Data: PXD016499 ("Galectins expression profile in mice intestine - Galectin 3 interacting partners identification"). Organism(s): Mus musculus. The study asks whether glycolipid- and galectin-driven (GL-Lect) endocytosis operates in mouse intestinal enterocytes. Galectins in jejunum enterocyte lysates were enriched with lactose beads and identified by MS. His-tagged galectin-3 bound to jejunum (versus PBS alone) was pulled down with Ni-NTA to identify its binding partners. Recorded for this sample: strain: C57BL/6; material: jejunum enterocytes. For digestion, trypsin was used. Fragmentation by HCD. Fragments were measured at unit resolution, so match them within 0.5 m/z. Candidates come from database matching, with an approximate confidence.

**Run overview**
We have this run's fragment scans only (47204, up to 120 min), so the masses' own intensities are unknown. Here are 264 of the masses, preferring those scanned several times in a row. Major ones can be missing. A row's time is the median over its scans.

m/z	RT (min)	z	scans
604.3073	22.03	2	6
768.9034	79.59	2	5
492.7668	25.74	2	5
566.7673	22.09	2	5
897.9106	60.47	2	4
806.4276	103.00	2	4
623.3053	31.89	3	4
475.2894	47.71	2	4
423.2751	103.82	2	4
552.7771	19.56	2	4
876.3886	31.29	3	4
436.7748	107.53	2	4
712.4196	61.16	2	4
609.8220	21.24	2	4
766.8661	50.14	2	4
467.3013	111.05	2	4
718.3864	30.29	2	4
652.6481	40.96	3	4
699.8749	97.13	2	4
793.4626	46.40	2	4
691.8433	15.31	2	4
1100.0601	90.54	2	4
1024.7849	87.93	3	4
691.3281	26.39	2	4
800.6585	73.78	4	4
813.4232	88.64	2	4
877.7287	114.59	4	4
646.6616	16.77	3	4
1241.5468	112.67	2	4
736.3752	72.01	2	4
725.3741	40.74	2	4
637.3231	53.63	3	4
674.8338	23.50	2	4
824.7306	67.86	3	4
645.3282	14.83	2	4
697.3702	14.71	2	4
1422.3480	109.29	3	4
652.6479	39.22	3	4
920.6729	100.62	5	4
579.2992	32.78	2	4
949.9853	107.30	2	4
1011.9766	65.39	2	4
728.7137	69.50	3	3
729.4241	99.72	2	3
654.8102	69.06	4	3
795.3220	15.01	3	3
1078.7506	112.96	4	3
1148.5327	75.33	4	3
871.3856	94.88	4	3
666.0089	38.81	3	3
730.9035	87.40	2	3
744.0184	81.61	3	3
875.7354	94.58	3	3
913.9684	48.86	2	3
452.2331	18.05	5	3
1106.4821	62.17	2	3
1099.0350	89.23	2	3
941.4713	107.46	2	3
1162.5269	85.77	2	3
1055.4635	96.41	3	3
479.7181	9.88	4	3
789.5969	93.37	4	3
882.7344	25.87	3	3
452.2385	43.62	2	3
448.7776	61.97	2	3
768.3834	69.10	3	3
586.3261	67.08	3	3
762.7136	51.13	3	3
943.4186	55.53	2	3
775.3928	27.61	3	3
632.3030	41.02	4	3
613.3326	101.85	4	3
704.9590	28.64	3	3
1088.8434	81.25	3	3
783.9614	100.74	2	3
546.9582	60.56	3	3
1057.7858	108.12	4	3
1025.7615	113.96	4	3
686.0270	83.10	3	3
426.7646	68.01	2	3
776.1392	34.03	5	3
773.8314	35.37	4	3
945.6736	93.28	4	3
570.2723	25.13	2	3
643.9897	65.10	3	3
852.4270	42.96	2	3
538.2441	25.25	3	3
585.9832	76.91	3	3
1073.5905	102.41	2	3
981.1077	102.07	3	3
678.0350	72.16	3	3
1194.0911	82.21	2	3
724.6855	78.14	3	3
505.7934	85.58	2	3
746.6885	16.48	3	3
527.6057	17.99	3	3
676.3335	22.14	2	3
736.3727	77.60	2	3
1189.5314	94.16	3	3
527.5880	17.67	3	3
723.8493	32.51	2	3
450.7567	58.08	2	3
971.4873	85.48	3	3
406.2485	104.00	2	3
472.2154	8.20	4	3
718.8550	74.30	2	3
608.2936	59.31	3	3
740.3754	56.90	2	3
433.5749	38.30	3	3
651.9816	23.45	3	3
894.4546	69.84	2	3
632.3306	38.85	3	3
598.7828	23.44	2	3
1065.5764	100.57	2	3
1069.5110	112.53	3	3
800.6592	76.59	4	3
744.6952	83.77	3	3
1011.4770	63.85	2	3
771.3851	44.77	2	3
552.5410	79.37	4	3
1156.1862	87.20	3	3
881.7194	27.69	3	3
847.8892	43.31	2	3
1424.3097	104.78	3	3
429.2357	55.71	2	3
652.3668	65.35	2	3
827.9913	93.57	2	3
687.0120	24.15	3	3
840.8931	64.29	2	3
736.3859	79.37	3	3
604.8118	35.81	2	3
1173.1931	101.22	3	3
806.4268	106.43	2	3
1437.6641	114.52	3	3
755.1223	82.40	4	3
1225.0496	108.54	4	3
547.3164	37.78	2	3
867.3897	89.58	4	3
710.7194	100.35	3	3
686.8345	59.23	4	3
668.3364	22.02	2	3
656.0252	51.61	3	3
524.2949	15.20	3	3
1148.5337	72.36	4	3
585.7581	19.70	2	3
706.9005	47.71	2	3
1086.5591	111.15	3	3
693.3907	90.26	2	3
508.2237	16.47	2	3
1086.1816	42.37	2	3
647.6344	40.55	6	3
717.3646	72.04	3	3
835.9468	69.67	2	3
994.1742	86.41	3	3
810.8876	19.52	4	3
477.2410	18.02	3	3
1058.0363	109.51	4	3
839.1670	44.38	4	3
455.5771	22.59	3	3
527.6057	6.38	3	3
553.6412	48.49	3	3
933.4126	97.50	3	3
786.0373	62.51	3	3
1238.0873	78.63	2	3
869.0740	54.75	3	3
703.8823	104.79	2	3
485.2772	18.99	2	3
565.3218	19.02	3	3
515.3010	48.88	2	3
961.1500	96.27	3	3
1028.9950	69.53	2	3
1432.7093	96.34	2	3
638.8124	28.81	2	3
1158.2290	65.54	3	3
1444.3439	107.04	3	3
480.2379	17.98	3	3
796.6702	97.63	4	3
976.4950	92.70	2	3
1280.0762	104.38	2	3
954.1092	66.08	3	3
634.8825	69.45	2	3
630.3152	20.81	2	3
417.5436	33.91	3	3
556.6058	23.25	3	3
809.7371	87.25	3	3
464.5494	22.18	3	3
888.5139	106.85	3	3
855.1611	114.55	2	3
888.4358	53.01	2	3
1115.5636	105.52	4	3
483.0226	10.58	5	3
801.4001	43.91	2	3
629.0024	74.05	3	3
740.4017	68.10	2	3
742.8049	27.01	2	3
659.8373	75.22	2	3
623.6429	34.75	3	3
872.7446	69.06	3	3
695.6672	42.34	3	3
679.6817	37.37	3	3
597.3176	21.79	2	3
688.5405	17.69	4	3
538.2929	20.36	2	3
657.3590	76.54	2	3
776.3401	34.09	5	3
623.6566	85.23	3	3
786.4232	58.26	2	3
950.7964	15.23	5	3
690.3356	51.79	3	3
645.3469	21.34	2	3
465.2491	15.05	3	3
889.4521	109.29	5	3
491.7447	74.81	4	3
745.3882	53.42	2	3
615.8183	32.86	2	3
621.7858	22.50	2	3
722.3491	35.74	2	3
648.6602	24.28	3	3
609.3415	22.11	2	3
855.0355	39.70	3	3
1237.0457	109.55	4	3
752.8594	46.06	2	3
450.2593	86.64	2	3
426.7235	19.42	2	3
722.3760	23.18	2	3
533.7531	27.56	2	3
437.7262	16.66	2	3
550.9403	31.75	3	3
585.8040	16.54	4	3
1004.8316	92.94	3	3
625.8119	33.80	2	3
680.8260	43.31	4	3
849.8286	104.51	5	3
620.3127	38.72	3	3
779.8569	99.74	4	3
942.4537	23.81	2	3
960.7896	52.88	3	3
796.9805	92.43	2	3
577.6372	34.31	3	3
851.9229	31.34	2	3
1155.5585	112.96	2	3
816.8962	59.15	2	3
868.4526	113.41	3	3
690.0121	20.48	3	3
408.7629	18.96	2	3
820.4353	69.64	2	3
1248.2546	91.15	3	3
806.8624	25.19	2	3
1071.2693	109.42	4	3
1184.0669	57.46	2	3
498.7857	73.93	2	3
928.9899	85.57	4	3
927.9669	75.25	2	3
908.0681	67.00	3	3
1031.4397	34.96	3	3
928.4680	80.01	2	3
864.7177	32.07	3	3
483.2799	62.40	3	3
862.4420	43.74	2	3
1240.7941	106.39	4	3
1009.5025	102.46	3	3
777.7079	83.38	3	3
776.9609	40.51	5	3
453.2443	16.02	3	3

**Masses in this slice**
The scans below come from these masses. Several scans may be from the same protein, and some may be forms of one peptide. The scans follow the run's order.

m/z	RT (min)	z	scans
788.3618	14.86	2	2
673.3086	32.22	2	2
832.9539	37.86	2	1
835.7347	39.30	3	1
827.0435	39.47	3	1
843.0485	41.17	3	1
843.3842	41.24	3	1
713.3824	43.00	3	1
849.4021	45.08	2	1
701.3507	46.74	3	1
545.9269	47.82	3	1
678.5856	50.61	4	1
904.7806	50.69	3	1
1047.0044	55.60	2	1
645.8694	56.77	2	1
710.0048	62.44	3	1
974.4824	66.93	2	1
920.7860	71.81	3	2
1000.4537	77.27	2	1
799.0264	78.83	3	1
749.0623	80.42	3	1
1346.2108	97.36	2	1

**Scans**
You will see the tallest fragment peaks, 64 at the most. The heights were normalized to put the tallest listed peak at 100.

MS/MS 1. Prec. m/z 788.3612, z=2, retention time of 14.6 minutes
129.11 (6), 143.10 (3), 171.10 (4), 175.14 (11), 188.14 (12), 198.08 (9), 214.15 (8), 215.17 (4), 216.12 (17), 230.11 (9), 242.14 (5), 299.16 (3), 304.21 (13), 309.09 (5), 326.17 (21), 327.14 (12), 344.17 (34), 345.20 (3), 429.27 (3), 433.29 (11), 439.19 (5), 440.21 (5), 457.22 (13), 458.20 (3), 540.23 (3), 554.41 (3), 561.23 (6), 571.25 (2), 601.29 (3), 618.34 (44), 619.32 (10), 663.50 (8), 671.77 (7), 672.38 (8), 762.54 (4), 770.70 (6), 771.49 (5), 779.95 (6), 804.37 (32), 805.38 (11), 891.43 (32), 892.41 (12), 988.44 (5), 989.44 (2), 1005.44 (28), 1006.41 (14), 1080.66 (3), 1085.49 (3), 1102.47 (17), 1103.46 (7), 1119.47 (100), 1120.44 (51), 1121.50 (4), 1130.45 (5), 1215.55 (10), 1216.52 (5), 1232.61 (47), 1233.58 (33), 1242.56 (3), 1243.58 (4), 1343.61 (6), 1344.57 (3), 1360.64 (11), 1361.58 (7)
Shortlist: {"NTQINNSWGQEER": "99%"}
Ion assignments: {"y1": 175.14, "a2": 188.14, "b2-H2O": 198.08, "b2": 216.12, "y2": 304.21, "b3-H2O": 326.17, "b3": 344.17, "a4": 429.27, "y3": 433.29, "b4-H2O": 439.19, "b4-NH3": 440.21, "b4": 457.22, "b4 13C": 458.20, "b5-NH3": 554.41, "y4": 561.23, "b5": 571.25, "y5-NH3": 601.29, "y5": 618.34, "y5 13C": 619.32, "y6": 804.37, "y6 13C": 805.38, "y7": 891.43, "y7 13C": 892.41, "y8-NH3": 988.44, "y8-NH3 13C": 989.44, "y8": 1005.44, "y8 13C": 1006.41, "y9-NH3": 1102.47, "y9-NH3 13C": 1103.46, "y9": 1119.47, "y9 13C": 1120.44, "y10-NH3": 1215.55, "y10-NH3 13C": 1216.52, "y10": 1232.61, "y10 13C": 1233.58, "y11-NH3": 1343.61, "y11-NH3 13C": 1344.57, "y11": 1360.64, "y11 13C": 1361.58}

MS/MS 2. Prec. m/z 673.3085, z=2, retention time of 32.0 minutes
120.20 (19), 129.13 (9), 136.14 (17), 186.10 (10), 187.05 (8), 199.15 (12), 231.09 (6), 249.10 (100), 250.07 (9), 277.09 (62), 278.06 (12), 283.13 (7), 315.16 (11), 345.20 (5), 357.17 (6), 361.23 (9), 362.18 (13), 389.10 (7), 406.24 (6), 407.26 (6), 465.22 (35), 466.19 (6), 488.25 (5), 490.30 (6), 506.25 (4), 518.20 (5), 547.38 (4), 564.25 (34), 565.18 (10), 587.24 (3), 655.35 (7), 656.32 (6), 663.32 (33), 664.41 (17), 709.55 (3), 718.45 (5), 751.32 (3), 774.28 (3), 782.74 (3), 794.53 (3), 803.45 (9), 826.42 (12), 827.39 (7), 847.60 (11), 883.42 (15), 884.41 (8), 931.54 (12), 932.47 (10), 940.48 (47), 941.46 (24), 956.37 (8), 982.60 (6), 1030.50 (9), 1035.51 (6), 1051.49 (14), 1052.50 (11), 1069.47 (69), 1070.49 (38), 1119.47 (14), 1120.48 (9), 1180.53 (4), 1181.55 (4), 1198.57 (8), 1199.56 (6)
Shortlist: {"FEEGGYVVCNTK": "90%"}
Ion assignments: {"y1-H2O": 129.13, "imm Y": 136.14, "y2-NH3": 231.09, "a2": 249.10, "b2": 277.09, "y3-NH3": 345.20, "y3": 362.18, "b3-NH3": 389.10, "b3": 406.24, "y4": 465.22, "y4 13C": 466.19, "y5": 564.25, "y5 13C": 565.18, "y6": 663.32, "y7": 826.42, "y7 13C": 827.39, "y8": 883.42, "y8 13C": 884.41, "y9": 940.48, "y9 13C": 941.46, "a9": 956.37, "y10-H2O": 1051.49, "y10": 1069.47, "y10 13C": 1070.49, "y11-H2O": 1180.53, "y11": 1198.57}

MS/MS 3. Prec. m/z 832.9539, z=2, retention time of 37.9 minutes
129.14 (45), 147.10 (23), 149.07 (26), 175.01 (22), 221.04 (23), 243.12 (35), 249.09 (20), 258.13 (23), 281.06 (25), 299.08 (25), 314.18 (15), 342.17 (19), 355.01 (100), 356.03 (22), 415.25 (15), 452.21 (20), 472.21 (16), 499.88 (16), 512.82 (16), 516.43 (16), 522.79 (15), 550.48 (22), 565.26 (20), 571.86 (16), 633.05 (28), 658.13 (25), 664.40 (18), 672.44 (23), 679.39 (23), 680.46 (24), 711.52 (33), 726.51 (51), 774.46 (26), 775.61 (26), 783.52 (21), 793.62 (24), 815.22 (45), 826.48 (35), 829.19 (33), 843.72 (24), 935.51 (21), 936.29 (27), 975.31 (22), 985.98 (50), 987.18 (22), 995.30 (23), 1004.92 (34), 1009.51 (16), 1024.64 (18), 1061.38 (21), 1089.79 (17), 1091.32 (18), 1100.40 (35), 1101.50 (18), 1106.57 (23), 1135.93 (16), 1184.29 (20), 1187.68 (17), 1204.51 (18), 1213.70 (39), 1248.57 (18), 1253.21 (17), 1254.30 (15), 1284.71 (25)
Shortlist: {"DKHALLDVTPSAIER": "99%"}
Ion assignments: {"y1": 175.01, "b4": 452.21, "b5": 565.26, "y6": 672.44, "y13²⁺": 711.52, "y14²⁺ or b7-H2O": 775.61, "b7": 793.62, "y10": 1100.40, "y10 13C": 1101.50, "y11": 1213.70, "b12": 1248.57, "y12": 1284.71}

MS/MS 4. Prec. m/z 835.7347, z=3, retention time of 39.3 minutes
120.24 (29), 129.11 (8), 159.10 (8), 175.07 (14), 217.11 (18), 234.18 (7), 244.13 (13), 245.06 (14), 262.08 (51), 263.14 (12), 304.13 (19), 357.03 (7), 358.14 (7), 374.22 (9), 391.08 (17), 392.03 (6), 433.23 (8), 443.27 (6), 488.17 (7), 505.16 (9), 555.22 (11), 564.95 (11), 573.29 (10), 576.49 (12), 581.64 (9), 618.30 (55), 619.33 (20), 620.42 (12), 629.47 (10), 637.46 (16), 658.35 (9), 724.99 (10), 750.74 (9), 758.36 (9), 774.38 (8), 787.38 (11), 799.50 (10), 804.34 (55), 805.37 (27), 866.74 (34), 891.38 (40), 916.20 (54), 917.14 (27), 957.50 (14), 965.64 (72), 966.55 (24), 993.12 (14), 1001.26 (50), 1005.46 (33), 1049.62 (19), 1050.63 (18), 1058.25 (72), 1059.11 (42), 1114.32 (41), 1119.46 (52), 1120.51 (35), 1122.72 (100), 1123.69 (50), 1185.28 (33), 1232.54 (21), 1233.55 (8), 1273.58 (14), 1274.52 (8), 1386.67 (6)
Against scan 1, the neutral mass is about 929.47 Da heavier. Recurring here: scan 1's y2, y3, y5, y6, y7, y8, y9 and y10. Moved by the same mass: that scan's b3 to 1273.58 (b11 here), b4 to 1386.67 (b12 here).
Shortlist: {"FNENAVVRNTQINNSWGQEER": "99%"}
Ion assignments: {"imm W": 159.10, "y1": 175.07, "y3²⁺": 217.11, "a2": 234.18, "b2-H2O": 244.13, "b2-NH3": 245.06, "b2": 262.08, "y2": 304.13, "b3": 391.08, "b3 13C": 392.03, "y3": 433.23, "b4-NH3": 488.17, "b4": 505.16, "b10²⁺": 573.29, "y5": 618.30, "y5 13C": 619.33, "b11²⁺": 637.46, "b6-NH3": 658.35, "b13²⁺": 750.74, "b7": 774.38, "y6": 804.34, "y6 13C": 805.37, "y14²⁺": 866.74, "y7": 891.38, "y15²⁺": 916.20, "y16²⁺": 965.64, "y17²⁺": 1001.26, "y8": 1005.46, "y18²⁺": 1058.25, "y9": 1119.46, "y9 13C": 1120.51, "y19²⁺": 1122.72, "y10": 1232.54, "y10 13C": 1233.55, "b11": 1273.58, "b11 13C": 1274.52, "b12": 1386.67}

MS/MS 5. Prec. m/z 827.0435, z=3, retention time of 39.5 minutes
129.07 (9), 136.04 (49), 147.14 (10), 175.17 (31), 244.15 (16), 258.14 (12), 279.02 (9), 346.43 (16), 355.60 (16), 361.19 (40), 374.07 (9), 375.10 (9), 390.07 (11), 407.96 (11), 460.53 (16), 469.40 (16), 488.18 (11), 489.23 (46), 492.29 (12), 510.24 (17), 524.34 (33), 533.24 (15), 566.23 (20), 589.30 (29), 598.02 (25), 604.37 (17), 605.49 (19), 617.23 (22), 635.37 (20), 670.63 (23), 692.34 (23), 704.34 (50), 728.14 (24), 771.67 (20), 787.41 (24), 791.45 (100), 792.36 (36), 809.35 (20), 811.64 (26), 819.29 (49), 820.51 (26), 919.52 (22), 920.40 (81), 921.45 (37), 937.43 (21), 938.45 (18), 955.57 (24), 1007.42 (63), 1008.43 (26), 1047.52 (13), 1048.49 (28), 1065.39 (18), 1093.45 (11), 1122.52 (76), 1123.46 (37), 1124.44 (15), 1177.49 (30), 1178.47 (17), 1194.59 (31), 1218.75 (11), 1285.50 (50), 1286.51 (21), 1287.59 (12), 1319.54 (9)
Shortlist: {"QAATHISLDQEYDSESSQQWR": "99%"}
Ion assignments: {"imm Y": 136.04, "y1": 175.17, "y2": 361.19, "b9²⁺": 469.40, "y3": 489.23, "b5-NH3": 492.29, "b10-H2O²⁺": 524.34, "b10²⁺": 533.24, "b11²⁺": 598.02, "b6-H2O": 604.37, "y4": 617.23, "b7-NH3": 692.34, "y5": 704.34, "y6": 791.45, "y6 13C": 792.36, "b9-H2O": 919.52, "y7": 920.40, "y7 13C": 921.45, "b9": 937.43, "y8": 1007.42, "y8 13C": 1008.43, "b10-H2O": 1047.52, "b10-NH3": 1048.49, "b10": 1065.39, "y9": 1122.52, "y9 13C": 1123.46, "b11-NH3": 1177.49, "b11-NH3 13C": 1178.47, "b11": 1194.59, "y10": 1285.50, "y10 13C": 1286.51}

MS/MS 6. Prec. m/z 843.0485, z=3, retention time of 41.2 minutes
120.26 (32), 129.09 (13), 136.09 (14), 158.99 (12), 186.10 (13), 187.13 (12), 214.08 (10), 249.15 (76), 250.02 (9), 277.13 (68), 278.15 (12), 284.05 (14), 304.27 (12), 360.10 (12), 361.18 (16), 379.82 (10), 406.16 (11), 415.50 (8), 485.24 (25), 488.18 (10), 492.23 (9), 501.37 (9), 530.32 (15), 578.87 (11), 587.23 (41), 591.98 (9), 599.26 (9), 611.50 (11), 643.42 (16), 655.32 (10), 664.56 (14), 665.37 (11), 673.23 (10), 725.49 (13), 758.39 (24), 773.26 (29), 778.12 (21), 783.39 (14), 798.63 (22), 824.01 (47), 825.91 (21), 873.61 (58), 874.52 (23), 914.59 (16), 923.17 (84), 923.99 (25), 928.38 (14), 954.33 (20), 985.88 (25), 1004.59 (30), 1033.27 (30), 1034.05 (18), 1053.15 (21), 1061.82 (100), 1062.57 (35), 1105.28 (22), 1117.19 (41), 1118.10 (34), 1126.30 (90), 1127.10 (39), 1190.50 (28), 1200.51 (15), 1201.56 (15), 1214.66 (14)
Shortlist: {"FEEGGYVVCNTKQNGQWGPEER": "90%"}
Ion assignments: {"imm F": 120.26, "imm Y": 136.09, "imm W": 158.99, "a2": 249.15, "b2": 277.13, "y2": 304.27, "b3": 406.16, "y4": 530.32, "y5": 587.23, "b12-H2O²⁺ or a6": 655.32, "y6": 773.26, "y14²⁺": 824.01, "y15²⁺": 873.61, "y16²⁺": 923.17, "y17²⁺": 1004.59, "y18²⁺": 1033.27, "y19²⁺": 1061.82, "y20-H2O²⁺": 1117.19, "y20²⁺": 1126.30, "y21²⁺": 1190.50, "y10": 1200.51}

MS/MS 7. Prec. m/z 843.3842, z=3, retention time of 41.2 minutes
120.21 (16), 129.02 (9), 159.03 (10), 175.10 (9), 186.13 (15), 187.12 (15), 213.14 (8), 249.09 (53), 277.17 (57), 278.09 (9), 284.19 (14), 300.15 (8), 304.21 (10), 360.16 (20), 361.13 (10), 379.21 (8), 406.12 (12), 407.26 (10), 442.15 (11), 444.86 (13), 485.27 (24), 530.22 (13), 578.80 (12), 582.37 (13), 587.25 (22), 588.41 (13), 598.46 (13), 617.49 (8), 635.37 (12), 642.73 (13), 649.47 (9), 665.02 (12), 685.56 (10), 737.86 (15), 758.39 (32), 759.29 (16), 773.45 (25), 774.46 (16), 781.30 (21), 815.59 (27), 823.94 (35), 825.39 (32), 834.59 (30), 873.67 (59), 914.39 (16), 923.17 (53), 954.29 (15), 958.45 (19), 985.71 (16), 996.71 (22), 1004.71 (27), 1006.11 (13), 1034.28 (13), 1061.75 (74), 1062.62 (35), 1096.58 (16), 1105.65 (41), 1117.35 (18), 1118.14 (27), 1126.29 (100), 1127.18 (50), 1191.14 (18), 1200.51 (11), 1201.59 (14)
Shortlist: {"FEEGGYVVCNTKQNGQWGPEER at M+1": "90%"}
Ion assignments: {"imm W": 159.03, "y1": 175.10, "a2": 249.09, "b2": 277.17, "y2": 304.21, "b3": 406.12, "y4": 530.22, "y5": 587.25, "y11²⁺": 665.02, "y6": 773.45, "y6 13C": 774.46, "y14²⁺": 823.94, "y15²⁺": 873.67, "y16²⁺": 923.17, "y8": 958.45, "y17²⁺": 1004.71, "y19²⁺": 1061.75, "y20²⁺": 1126.29, "y10": 1200.51}

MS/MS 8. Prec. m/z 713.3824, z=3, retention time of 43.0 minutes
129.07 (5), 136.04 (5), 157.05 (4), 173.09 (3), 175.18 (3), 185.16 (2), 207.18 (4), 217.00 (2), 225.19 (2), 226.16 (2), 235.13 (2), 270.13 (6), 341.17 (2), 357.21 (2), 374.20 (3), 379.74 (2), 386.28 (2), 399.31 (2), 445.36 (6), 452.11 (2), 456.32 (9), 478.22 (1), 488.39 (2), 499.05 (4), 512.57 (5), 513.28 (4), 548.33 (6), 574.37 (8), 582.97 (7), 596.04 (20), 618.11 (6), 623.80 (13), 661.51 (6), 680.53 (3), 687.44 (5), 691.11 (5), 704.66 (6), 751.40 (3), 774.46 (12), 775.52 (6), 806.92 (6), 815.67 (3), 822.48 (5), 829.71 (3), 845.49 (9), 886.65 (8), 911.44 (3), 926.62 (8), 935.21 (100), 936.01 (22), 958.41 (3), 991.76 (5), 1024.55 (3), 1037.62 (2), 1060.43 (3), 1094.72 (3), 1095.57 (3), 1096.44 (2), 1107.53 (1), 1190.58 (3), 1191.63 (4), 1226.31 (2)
Shortlist: {"GVIPNQSRAEQLASLEAAQR": "99%"}
Ion assignments: {"a2": 129.07, "b2": 157.05, "y1": 175.18, "b3": 270.13, "y3": 374.20, "y4": 445.36, "y5": 574.37, "y17³⁺": 623.80, "y6": 687.44, "y7": 774.46, "y7 13C": 775.52, "y15²⁺": 829.71, "y8": 845.49, "y16²⁺": 886.65, "y17²⁺": 935.21, "y18²⁺": 991.76}

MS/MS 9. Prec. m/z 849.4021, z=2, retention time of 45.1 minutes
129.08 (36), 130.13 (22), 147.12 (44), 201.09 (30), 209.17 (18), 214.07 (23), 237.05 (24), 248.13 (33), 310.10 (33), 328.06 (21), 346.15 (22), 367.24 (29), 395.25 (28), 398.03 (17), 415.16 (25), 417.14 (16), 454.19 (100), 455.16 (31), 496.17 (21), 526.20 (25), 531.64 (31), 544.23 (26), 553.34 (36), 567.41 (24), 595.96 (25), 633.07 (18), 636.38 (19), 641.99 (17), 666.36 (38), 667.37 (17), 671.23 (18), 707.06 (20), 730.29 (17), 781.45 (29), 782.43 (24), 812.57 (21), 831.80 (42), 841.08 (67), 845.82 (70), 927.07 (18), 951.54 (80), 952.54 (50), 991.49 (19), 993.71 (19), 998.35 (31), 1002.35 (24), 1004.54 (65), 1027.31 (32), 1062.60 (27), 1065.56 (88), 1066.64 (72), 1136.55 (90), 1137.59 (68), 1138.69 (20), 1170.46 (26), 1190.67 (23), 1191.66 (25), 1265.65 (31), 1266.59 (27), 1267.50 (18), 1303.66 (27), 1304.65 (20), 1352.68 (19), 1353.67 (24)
Shortlist: {"SSGGGSEANGLDLVSGYK": "99%"}
Ion assignments: {"y1-H2O": 129.08, "y1 or a2": 147.12, "b3-H2O": 214.07, "y2": 310.10, "b5-H2O": 328.06, "b5": 346.15, "y3": 367.24, "b6-H2O": 415.16, "y4": 454.19, "y4 13C": 455.16, "b7-H2O": 544.23, "y5": 553.34, "y6": 666.36, "y6 13C": 667.37, "b9-NH3": 730.29, "y7": 781.45, "y9": 951.54, "y9 13C": 952.54, "y10": 1065.56, "y10 13C": 1066.64, "y11": 1136.55, "y11 13C": 1137.59, "y12": 1265.65, "y12 13C": 1266.59, "a15": 1303.66, "y13": 1352.68}

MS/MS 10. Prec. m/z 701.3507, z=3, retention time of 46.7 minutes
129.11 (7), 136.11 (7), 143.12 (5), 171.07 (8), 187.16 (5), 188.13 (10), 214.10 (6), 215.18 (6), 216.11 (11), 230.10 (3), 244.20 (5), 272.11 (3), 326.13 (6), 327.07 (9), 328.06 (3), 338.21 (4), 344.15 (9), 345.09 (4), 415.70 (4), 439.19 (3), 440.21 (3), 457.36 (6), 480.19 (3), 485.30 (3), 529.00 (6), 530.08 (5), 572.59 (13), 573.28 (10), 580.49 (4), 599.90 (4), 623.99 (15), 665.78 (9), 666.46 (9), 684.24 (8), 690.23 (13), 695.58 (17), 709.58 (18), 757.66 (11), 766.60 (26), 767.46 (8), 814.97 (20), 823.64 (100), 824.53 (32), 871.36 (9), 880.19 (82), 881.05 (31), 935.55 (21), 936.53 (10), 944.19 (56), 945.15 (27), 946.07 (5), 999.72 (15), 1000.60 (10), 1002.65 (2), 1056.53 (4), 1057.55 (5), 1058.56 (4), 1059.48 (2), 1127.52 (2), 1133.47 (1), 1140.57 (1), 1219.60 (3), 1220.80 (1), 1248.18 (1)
Compared with scan 1, this peptide measures about 526.32 Da heavier. The peaks in common include scan 1's b2, b3 and b4.
Shortlist: {"NTQINNSWGQEERSLLGR": "99%"}
Ion assignments: {"a2": 188.13, "y2-H2O": 214.10, "b2": 216.11, "b3-H2O": 326.13, "b3-NH3 or y3-H2O": 327.07, "b3": 344.15, "b4-H2O": 439.19, "b4": 457.36, "y10²⁺": 573.28, "y16-H2O³⁺ or y16-NH3³⁺": 623.99, "y11²⁺": 665.78, "parent-H2O³⁺": 695.58, "y12²⁺": 709.58, "y13-H2O²⁺": 757.66, "y13²⁺": 766.60, "y14²⁺": 823.64, "y15²⁺": 880.19, "y16²⁺": 944.19}

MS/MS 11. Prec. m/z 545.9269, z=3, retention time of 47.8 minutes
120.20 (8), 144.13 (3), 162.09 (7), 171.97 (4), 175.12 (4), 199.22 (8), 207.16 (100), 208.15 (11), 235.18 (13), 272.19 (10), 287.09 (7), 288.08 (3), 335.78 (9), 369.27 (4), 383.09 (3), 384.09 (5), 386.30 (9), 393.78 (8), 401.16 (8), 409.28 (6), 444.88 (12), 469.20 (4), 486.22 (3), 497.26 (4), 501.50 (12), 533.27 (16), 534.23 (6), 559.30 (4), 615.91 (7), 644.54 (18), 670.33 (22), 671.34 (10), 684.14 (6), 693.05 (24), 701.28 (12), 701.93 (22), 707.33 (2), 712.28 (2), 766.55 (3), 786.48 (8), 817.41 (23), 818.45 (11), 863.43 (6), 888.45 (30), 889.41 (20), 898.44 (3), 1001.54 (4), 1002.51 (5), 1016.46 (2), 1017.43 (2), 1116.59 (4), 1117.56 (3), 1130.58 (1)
Shortlist: {"SFNGNDIAFHFNPR": "99%"}
Ion assignments: {"imm F": 120.20, "y1": 175.12, "a2": 207.16, "b2": 235.18, "y2": 272.19, "y5²⁺": 335.78, "y3-NH3": 369.27, "y3": 386.30, "b8-H2O²⁺": 401.16, "y6²⁺": 409.28, "y7²⁺": 444.88, "y8²⁺": 501.50, "y4": 533.27, "y4 13C": 534.23, "y10²⁺": 615.91, "y11²⁺": 644.54, "y5": 670.33, "y5 13C": 671.34, "y12²⁺": 701.28, "y6": 817.41, "y6 13C": 818.45, "y7": 888.45, "y7 13C": 889.41, "y8": 1001.54, "y9": 1116.59}

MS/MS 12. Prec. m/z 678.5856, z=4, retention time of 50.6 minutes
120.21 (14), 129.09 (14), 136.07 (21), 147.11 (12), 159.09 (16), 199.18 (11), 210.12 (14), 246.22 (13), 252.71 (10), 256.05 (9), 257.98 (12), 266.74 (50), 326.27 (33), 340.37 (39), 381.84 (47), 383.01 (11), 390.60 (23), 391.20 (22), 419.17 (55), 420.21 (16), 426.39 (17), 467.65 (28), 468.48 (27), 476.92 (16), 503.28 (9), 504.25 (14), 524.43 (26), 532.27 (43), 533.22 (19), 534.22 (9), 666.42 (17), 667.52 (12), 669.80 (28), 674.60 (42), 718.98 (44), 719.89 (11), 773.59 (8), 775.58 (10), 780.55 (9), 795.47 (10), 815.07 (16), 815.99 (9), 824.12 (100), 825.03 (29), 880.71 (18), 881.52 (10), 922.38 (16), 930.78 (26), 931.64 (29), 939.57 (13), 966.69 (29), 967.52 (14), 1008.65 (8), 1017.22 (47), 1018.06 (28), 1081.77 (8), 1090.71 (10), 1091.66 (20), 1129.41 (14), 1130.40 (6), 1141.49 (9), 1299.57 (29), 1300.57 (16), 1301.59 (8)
Shortlist: {"HSGHLFTATIPLHGTSDSWYQEVK": "99%"}
Ion assignments: {"imm F": 120.21, "y1-H2O": 129.09, "imm Y": 136.07, "y1": 147.11, "imm W": 159.09, "b4²⁺": 210.12, "y2": 246.22, "b5²⁺": 266.74, "b6²⁺": 340.37, "b7²⁺": 390.60, "b4": 419.17, "b4 13C": 420.21, "b9²⁺": 476.92, "y4": 503.28, "a5": 504.25, "b15³⁺ or b10-H2O²⁺": 524.43, "b5": 532.27, "b5 13C": 533.22, "y5": 666.42, "y12²⁺": 718.98, "y13²⁺": 775.58, "b7": 780.55, "y14-H2O²⁺": 815.07, "y14²⁺": 824.12, "y15²⁺": 880.71, "b18²⁺ or y16²⁺": 930.78, "y7": 939.57, "y17²⁺": 966.69, "y18²⁺": 1017.22, "y19²⁺": 1090.71, "y9": 1141.49, "y11": 1299.57, "y11 13C": 1300.57}

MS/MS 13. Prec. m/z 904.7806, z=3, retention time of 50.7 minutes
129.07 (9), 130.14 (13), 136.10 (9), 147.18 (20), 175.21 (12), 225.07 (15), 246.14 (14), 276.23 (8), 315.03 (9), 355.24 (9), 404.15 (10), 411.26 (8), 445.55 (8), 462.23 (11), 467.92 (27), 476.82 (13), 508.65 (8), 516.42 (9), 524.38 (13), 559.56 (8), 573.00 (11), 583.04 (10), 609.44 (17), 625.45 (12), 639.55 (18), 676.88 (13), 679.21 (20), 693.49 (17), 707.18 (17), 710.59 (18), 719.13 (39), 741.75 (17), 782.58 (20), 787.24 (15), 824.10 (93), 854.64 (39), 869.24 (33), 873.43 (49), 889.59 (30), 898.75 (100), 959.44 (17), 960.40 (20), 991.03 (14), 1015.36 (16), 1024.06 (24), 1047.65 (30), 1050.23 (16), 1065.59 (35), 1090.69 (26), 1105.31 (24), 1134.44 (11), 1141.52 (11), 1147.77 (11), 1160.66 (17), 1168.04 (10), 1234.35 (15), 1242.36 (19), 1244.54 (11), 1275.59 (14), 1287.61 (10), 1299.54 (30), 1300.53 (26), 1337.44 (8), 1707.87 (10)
Shortlist: {"HSGHLFTATIPLHGTSDSWYQEVK at M+1": "99%"}
Ion assignments: {"y1-H2O": 129.07, "y1-NH3": 130.14, "imm Y": 136.10, "y1": 147.18, "b2": 225.07, "y2": 246.14, "b9²⁺": 476.82, "b15³⁺ or b10-H2O²⁺": 524.38, "b6": 679.21, "b13²⁺": 707.18, "y12²⁺": 719.13, "y14²⁺": 824.10, "parent-H2O³⁺": 898.75, "b10": 1065.59, "y19²⁺": 1090.69, "b20²⁺": 1105.31, "y9": 1141.52, "y10": 1242.36, "y22²⁺": 1244.54, "b12": 1275.59, "y23²⁺": 1287.61, "y11": 1299.54, "y11 13C": 1300.53}

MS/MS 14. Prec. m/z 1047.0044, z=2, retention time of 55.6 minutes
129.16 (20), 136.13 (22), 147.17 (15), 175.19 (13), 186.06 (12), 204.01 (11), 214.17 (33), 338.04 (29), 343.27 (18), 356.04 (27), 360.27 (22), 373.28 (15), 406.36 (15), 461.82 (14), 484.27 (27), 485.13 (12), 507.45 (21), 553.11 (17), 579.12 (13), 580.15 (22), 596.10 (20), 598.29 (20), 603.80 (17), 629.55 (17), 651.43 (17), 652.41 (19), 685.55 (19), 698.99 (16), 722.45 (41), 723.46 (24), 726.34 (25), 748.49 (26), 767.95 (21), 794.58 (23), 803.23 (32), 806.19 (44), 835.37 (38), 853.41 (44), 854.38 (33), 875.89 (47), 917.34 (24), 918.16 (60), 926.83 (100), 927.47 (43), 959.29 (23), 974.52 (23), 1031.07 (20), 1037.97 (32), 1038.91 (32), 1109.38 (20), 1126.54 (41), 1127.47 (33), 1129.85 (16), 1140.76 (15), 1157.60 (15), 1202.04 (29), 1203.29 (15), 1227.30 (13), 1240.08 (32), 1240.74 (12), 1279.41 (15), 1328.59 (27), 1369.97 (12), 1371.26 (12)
Shortlist: no confident match

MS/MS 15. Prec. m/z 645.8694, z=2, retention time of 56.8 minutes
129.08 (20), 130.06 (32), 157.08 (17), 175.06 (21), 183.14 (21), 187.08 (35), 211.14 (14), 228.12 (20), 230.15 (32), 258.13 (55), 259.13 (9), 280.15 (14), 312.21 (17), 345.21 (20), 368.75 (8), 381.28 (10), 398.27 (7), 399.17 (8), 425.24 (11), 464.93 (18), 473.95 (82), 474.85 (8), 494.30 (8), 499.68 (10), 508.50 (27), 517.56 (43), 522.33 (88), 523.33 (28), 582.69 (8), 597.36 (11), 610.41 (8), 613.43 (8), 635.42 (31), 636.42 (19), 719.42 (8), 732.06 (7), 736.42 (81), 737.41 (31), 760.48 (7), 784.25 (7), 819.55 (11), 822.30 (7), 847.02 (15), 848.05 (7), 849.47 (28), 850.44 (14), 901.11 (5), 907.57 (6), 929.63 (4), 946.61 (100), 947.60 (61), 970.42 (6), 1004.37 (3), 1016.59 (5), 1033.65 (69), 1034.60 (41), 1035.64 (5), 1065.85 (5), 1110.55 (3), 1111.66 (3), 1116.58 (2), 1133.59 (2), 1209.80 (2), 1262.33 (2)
Shortlist: {"AWSPLTLPHIR": "99%"}
Ion assignments: {"y1-H2O": 157.08, "y1": 175.06, "a2": 230.15, "b2": 258.13, "b3": 345.21, "y6²⁺": 368.75, "y3": 425.24, "y8-H2O²⁺": 464.93, "y8²⁺": 473.95, "y9-H2O²⁺": 508.50, "y9²⁺": 517.56, "y4": 522.33, "y4 13C": 523.33, "y10²⁺": 610.41, "y5": 635.42, "y6-NH3": 719.42, "y6": 736.42, "y6 13C": 737.41, "y7": 849.47, "y7 13C": 850.44, "y8-NH3": 929.63, "y8": 946.61, "y8 13C": 947.60, "y9-NH3": 1016.59, "y9": 1033.65, "y9 13C": 1034.60, "b10": 1116.58}

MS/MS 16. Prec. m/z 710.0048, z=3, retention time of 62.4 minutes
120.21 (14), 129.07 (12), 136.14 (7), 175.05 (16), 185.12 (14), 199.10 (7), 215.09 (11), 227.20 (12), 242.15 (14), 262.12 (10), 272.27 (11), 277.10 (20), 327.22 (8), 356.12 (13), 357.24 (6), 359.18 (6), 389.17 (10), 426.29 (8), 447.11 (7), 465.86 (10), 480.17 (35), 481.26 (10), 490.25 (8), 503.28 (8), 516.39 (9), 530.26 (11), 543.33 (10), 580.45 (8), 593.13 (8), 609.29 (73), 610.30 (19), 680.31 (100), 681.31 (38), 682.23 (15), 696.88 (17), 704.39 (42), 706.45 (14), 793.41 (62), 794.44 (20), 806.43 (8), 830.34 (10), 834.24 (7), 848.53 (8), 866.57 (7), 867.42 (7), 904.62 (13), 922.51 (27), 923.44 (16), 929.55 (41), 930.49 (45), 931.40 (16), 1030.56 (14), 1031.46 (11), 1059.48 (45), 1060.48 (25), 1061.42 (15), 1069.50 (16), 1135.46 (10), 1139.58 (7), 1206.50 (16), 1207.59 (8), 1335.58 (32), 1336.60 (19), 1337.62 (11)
Shortlist: {"KLTTEMPEEFEIAESMSR": "99%"}
Ion assignments: {"imm F": 120.21, "y1": 175.05, "b2": 242.15, "y2": 262.12, "b4-H2O": 426.29, "b8²⁺": 465.86, "y4": 480.17, "y4 13C": 481.26, "b9²⁺": 530.26, "y5": 609.29, "y5 13C": 610.30, "y6": 680.31, "y6 13C": 681.31, "b6": 704.39, "y7": 793.41, "y7 13C": 794.44, "y8": 922.51, "y8 13C": 923.44, "b8": 930.49, "b8 13C": 931.40, "b9": 1059.48, "b9 13C": 1060.48, "y9": 1069.50, "b10": 1206.50, "b10 13C": 1207.59, "b11": 1335.58, "b11 13C": 1336.60}

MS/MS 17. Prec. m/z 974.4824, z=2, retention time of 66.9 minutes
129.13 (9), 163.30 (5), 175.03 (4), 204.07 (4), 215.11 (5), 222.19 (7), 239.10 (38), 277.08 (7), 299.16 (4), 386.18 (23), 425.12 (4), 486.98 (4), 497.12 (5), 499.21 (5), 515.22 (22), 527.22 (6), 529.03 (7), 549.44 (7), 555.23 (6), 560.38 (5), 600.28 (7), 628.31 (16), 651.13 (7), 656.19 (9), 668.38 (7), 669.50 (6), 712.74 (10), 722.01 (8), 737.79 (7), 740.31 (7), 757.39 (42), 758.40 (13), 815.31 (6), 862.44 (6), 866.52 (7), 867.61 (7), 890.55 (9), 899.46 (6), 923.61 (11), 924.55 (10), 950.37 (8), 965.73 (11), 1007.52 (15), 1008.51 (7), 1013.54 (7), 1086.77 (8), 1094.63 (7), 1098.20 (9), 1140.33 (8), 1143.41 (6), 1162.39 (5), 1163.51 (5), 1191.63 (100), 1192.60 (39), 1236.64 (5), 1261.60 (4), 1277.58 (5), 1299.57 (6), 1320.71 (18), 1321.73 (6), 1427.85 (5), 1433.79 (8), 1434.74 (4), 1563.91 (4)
Shortlist: {"THFELEPSPPYGLGFTR": "99%"}
Ion assignments: {"y1": 175.03, "b2": 239.10, "b3": 386.18, "b4-H2O": 497.12, "b4": 515.22, "a5": 600.28, "b5": 628.31, "b6-NH3": 740.31, "b6": 757.39, "b6 13C": 758.40, "parent-H2O²⁺": 965.73, "y9": 1007.52, "y9 13C": 1008.51, "y10": 1094.63, "y11": 1191.63, "y11 13C": 1192.60, "y12": 1320.71, "y12 13C": 1321.73, "y13": 1433.79, "y13 13C": 1434.74}

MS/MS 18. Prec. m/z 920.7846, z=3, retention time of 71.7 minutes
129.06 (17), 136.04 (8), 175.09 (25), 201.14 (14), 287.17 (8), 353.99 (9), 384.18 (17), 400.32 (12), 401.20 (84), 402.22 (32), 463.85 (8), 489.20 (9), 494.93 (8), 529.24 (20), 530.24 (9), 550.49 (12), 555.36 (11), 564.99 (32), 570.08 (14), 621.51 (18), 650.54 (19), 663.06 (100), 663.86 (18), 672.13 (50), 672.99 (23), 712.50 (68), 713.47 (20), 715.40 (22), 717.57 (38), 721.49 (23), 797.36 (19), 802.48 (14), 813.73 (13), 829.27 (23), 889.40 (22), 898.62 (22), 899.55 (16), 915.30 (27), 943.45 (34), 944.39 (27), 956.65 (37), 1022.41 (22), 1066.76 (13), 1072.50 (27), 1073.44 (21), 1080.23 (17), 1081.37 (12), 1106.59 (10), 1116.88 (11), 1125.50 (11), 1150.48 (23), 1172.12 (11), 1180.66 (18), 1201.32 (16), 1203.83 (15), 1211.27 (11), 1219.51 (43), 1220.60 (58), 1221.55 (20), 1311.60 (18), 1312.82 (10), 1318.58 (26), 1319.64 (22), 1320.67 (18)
Shortlist: {"GFIKDVHEDSLTVVFENNWQPER at M+1": "85%"}
Ion assignments: {"y1": 175.09, "y3²⁺": 201.14, "y3-NH3": 384.18, "y3": 401.20, "y3 13C": 402.22, "b8²⁺": 463.85, "y4": 529.24, "y4 13C": 530.24, "b10²⁺": 564.99, "b11²⁺": 621.51, "b12-H2O²⁺": 663.06, "b12²⁺": 672.13, "b13-H2O²⁺": 712.50, "y5": 715.40, "b13²⁺": 721.49, "b7": 797.36, "y6": 829.27, "y7": 943.45, "y8": 1072.50, "y8 13C": 1073.44, "y9": 1219.51, "y10": 1318.58, "y10 13C": 1319.64}

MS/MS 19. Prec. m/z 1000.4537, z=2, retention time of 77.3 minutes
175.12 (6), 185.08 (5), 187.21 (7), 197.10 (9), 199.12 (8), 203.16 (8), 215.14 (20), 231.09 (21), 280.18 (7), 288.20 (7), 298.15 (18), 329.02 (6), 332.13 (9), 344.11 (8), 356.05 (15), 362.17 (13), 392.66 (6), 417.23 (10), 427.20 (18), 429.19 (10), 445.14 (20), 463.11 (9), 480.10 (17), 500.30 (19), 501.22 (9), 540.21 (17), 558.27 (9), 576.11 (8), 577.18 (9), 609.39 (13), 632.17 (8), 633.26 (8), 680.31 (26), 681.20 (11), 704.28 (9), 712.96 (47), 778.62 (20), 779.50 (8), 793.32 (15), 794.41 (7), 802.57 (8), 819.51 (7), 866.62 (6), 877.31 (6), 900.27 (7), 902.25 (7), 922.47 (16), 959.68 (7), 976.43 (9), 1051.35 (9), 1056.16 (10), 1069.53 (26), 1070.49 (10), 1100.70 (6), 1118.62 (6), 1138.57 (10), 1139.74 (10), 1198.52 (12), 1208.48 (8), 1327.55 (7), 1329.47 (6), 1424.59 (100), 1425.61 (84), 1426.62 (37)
Against scan 16, the neutral mass is about 128.10 Da lighter. Recurring here: that scan's y1, y4, y5, y6, y7, y8 and y9.
Shortlist: {"LTTEMPEEFEIAESMSR": "99%"}
Ion assignments: {"y1": 175.12, "a2": 187.21, "b2-H2O": 197.10, "b2": 215.14, "a3": 288.20, "b3-H2O": 298.15, "a4": 417.23, "b4-H2O": 427.20, "b4": 445.14, "y4-NH3": 463.11, "y4": 480.10, "b5-H2O": 558.27, "y5": 609.39, "y6": 680.31, "y6 13C": 681.20, "y12²⁺": 712.96, "y13²⁺": 778.62, "y7": 793.32, "y7 13C": 794.41, "y8": 922.47, "y9": 1069.53, "y9 13C": 1070.49, "y10": 1198.52, "y11": 1327.55, "y12": 1424.59, "y12 13C": 1425.61}

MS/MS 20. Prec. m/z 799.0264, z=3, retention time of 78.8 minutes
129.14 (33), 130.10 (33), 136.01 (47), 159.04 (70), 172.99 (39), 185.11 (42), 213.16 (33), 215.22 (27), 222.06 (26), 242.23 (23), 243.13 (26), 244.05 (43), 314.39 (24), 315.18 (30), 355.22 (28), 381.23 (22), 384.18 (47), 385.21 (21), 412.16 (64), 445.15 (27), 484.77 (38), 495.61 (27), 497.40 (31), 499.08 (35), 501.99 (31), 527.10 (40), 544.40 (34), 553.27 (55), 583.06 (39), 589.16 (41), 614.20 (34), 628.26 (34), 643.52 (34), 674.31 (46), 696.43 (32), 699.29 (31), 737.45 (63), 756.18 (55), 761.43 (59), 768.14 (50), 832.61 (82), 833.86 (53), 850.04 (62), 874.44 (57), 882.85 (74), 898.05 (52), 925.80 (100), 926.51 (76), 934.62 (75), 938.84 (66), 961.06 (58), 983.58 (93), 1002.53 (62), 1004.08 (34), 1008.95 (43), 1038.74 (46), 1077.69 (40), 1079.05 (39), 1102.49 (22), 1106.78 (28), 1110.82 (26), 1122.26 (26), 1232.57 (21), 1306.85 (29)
Shortlist: {"EGGWDSVQDWM(+15.99)DVLSGGEKQR": "99%"}
Ion assignments: {"imm W": 159.04, "b3": 244.05, "y7²⁺": 381.23, "y6": 674.31, "y20³⁺": 756.18, "y7 or b13²⁺": 761.43, "y8": 874.44, "y15²⁺": 882.85, "y16²⁺": 925.80, "y17²⁺": 983.58, "b20²⁺": 1110.82}

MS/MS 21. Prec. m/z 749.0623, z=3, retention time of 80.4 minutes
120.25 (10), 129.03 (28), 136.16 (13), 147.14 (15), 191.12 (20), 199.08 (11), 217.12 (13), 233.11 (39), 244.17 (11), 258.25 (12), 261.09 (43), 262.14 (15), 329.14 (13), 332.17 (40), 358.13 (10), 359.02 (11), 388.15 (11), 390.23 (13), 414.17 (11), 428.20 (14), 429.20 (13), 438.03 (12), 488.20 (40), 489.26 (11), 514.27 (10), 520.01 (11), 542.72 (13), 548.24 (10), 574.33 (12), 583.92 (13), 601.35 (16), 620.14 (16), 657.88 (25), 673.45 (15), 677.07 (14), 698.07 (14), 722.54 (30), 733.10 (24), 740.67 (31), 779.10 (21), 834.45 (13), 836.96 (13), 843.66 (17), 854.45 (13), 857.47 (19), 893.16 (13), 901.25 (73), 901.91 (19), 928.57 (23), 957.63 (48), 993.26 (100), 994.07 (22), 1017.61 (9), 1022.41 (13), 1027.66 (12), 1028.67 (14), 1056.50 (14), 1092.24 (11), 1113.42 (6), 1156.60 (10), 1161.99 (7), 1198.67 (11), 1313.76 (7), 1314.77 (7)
Shortlist: {"LFALDELESAEVAGAKIPESR": "99%"}
Ion assignments: {"a2": 233.11, "b2": 261.09, "y2": 262.14, "b3": 332.17, "y4": 488.20, "y4 13C": 489.26, "y10²⁺": 514.27, "y5": 601.35, "y13²⁺": 657.88, "y14²⁺": 722.54, "y15²⁺": 779.10, "y16-H2O²⁺": 834.45, "y16²⁺": 843.66, "y8": 857.47, "y17²⁺": 901.25, "y9": 928.57, "y18²⁺": 957.63, "y19²⁺": 993.26, "y11": 1156.60, "y13": 1314.77}

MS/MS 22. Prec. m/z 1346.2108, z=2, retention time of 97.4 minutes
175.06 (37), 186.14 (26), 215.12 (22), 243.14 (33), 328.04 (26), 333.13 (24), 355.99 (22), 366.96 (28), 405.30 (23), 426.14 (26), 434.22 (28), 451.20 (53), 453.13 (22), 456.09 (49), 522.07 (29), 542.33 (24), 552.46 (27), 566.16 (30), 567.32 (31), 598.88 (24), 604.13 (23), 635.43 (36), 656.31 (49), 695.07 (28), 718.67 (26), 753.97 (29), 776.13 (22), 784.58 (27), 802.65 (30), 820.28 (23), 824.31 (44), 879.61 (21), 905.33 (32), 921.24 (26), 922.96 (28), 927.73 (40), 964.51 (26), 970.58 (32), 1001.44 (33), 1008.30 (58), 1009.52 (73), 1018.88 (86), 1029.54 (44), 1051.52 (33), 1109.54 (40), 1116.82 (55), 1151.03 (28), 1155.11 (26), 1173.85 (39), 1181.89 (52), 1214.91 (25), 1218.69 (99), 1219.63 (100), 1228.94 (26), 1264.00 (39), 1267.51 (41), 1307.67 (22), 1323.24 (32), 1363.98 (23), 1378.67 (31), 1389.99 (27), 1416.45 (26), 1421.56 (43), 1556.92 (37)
Shortlist: {"NVNQLSPDGPLPQLPLPYINSSATR": "90%"}
Ion assignments: {"y1": 175.06, "a2": 186.14, "b3": 328.04, "y4": 434.22, "b4": 456.09, "y6": 635.43, "b6": 656.31, "y9": 1008.30, "y19²⁺": 1018.88, "y11": 1218.69, "y14": 1556.92}

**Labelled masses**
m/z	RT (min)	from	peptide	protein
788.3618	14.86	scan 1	NTQINNSWGQEER	Lgals9
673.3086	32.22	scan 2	FEEGGYVVCNTK	Lgals9
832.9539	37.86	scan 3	DKHALLDVTPSAIER	Tjp3
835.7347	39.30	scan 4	FNENAVVRNTQINNSWGQEER	Lgals9
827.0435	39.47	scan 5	QAATHISLDQEYDSESSQQWR	Trappc8
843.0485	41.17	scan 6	FEEGGYVVCNTKQNGQWGPEER	Lgals9
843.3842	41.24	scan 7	FEEGGYVVCNTKQNGQWGPEER at M+1	Lgals9
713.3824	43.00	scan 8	GVIPNQSRAEQLASLEAAQR	Tjp3
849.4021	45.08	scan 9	SSGGGSEANGLDLVSGYK	Tjp3
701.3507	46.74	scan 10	NTQINNSWGQEERSLLGR	Lgals9
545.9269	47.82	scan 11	SFNGNDIAFHFNPR	Lgals9
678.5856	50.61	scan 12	HSGHLFTATIPLHGTSDSWYQEVK	Tjp3
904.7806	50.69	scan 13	HSGHLFTATIPLHGTSDSWYQEVK at M+1	Tjp3
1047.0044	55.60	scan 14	unknown	-
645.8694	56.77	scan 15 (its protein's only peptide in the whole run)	AWSPLTLPHIR	B4galnt1 (rests on one peptide)
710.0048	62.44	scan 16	KLTTEMPEEFEIAESMSR	Tjp3
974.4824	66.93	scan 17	THFELEPSPPYGLGFTR	Tjp3
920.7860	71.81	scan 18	GFIKDVHEDSLTVVFENNWQPER at M+1	Fxr1
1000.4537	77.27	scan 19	LTTEMPEEFEIAESMSR	Tjp3
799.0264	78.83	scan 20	EGGWDSVQDWM(+15.99)DVLSGGEKQR	Abcd3
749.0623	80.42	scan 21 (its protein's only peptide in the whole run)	LFALDELESAEVAGAKIPESR	Cdc42bpg (rests on one peptide)
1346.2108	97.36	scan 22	NVNQLSPDGPLPQLPLPYINSSATR	Trappc8

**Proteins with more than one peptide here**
- Scans 1, 2, 4, 6, 7, 10 and 11: 6 peptides of Galectin-9 (Lgals9, O08573). These scans cover residues 51-86 and 270-295 of its 353 residues.
- Scans 3, 8, 9, 12, 13, 16, 17 and 19: 7 peptides of Tight junction protein ZO-3 (Tjp3, Q9QXY1). These scans cover residues 156-173, 471-487, 529-548, 627-644, 664-678 and 727-750 of its 905 residues.
- Scans 5 and 22: 2 peptides of Trafficking protein particle complex 8 (Trappc8, A0A286YCX6). These scans cover residues 652-676 and 691-711 of its 1437 residues.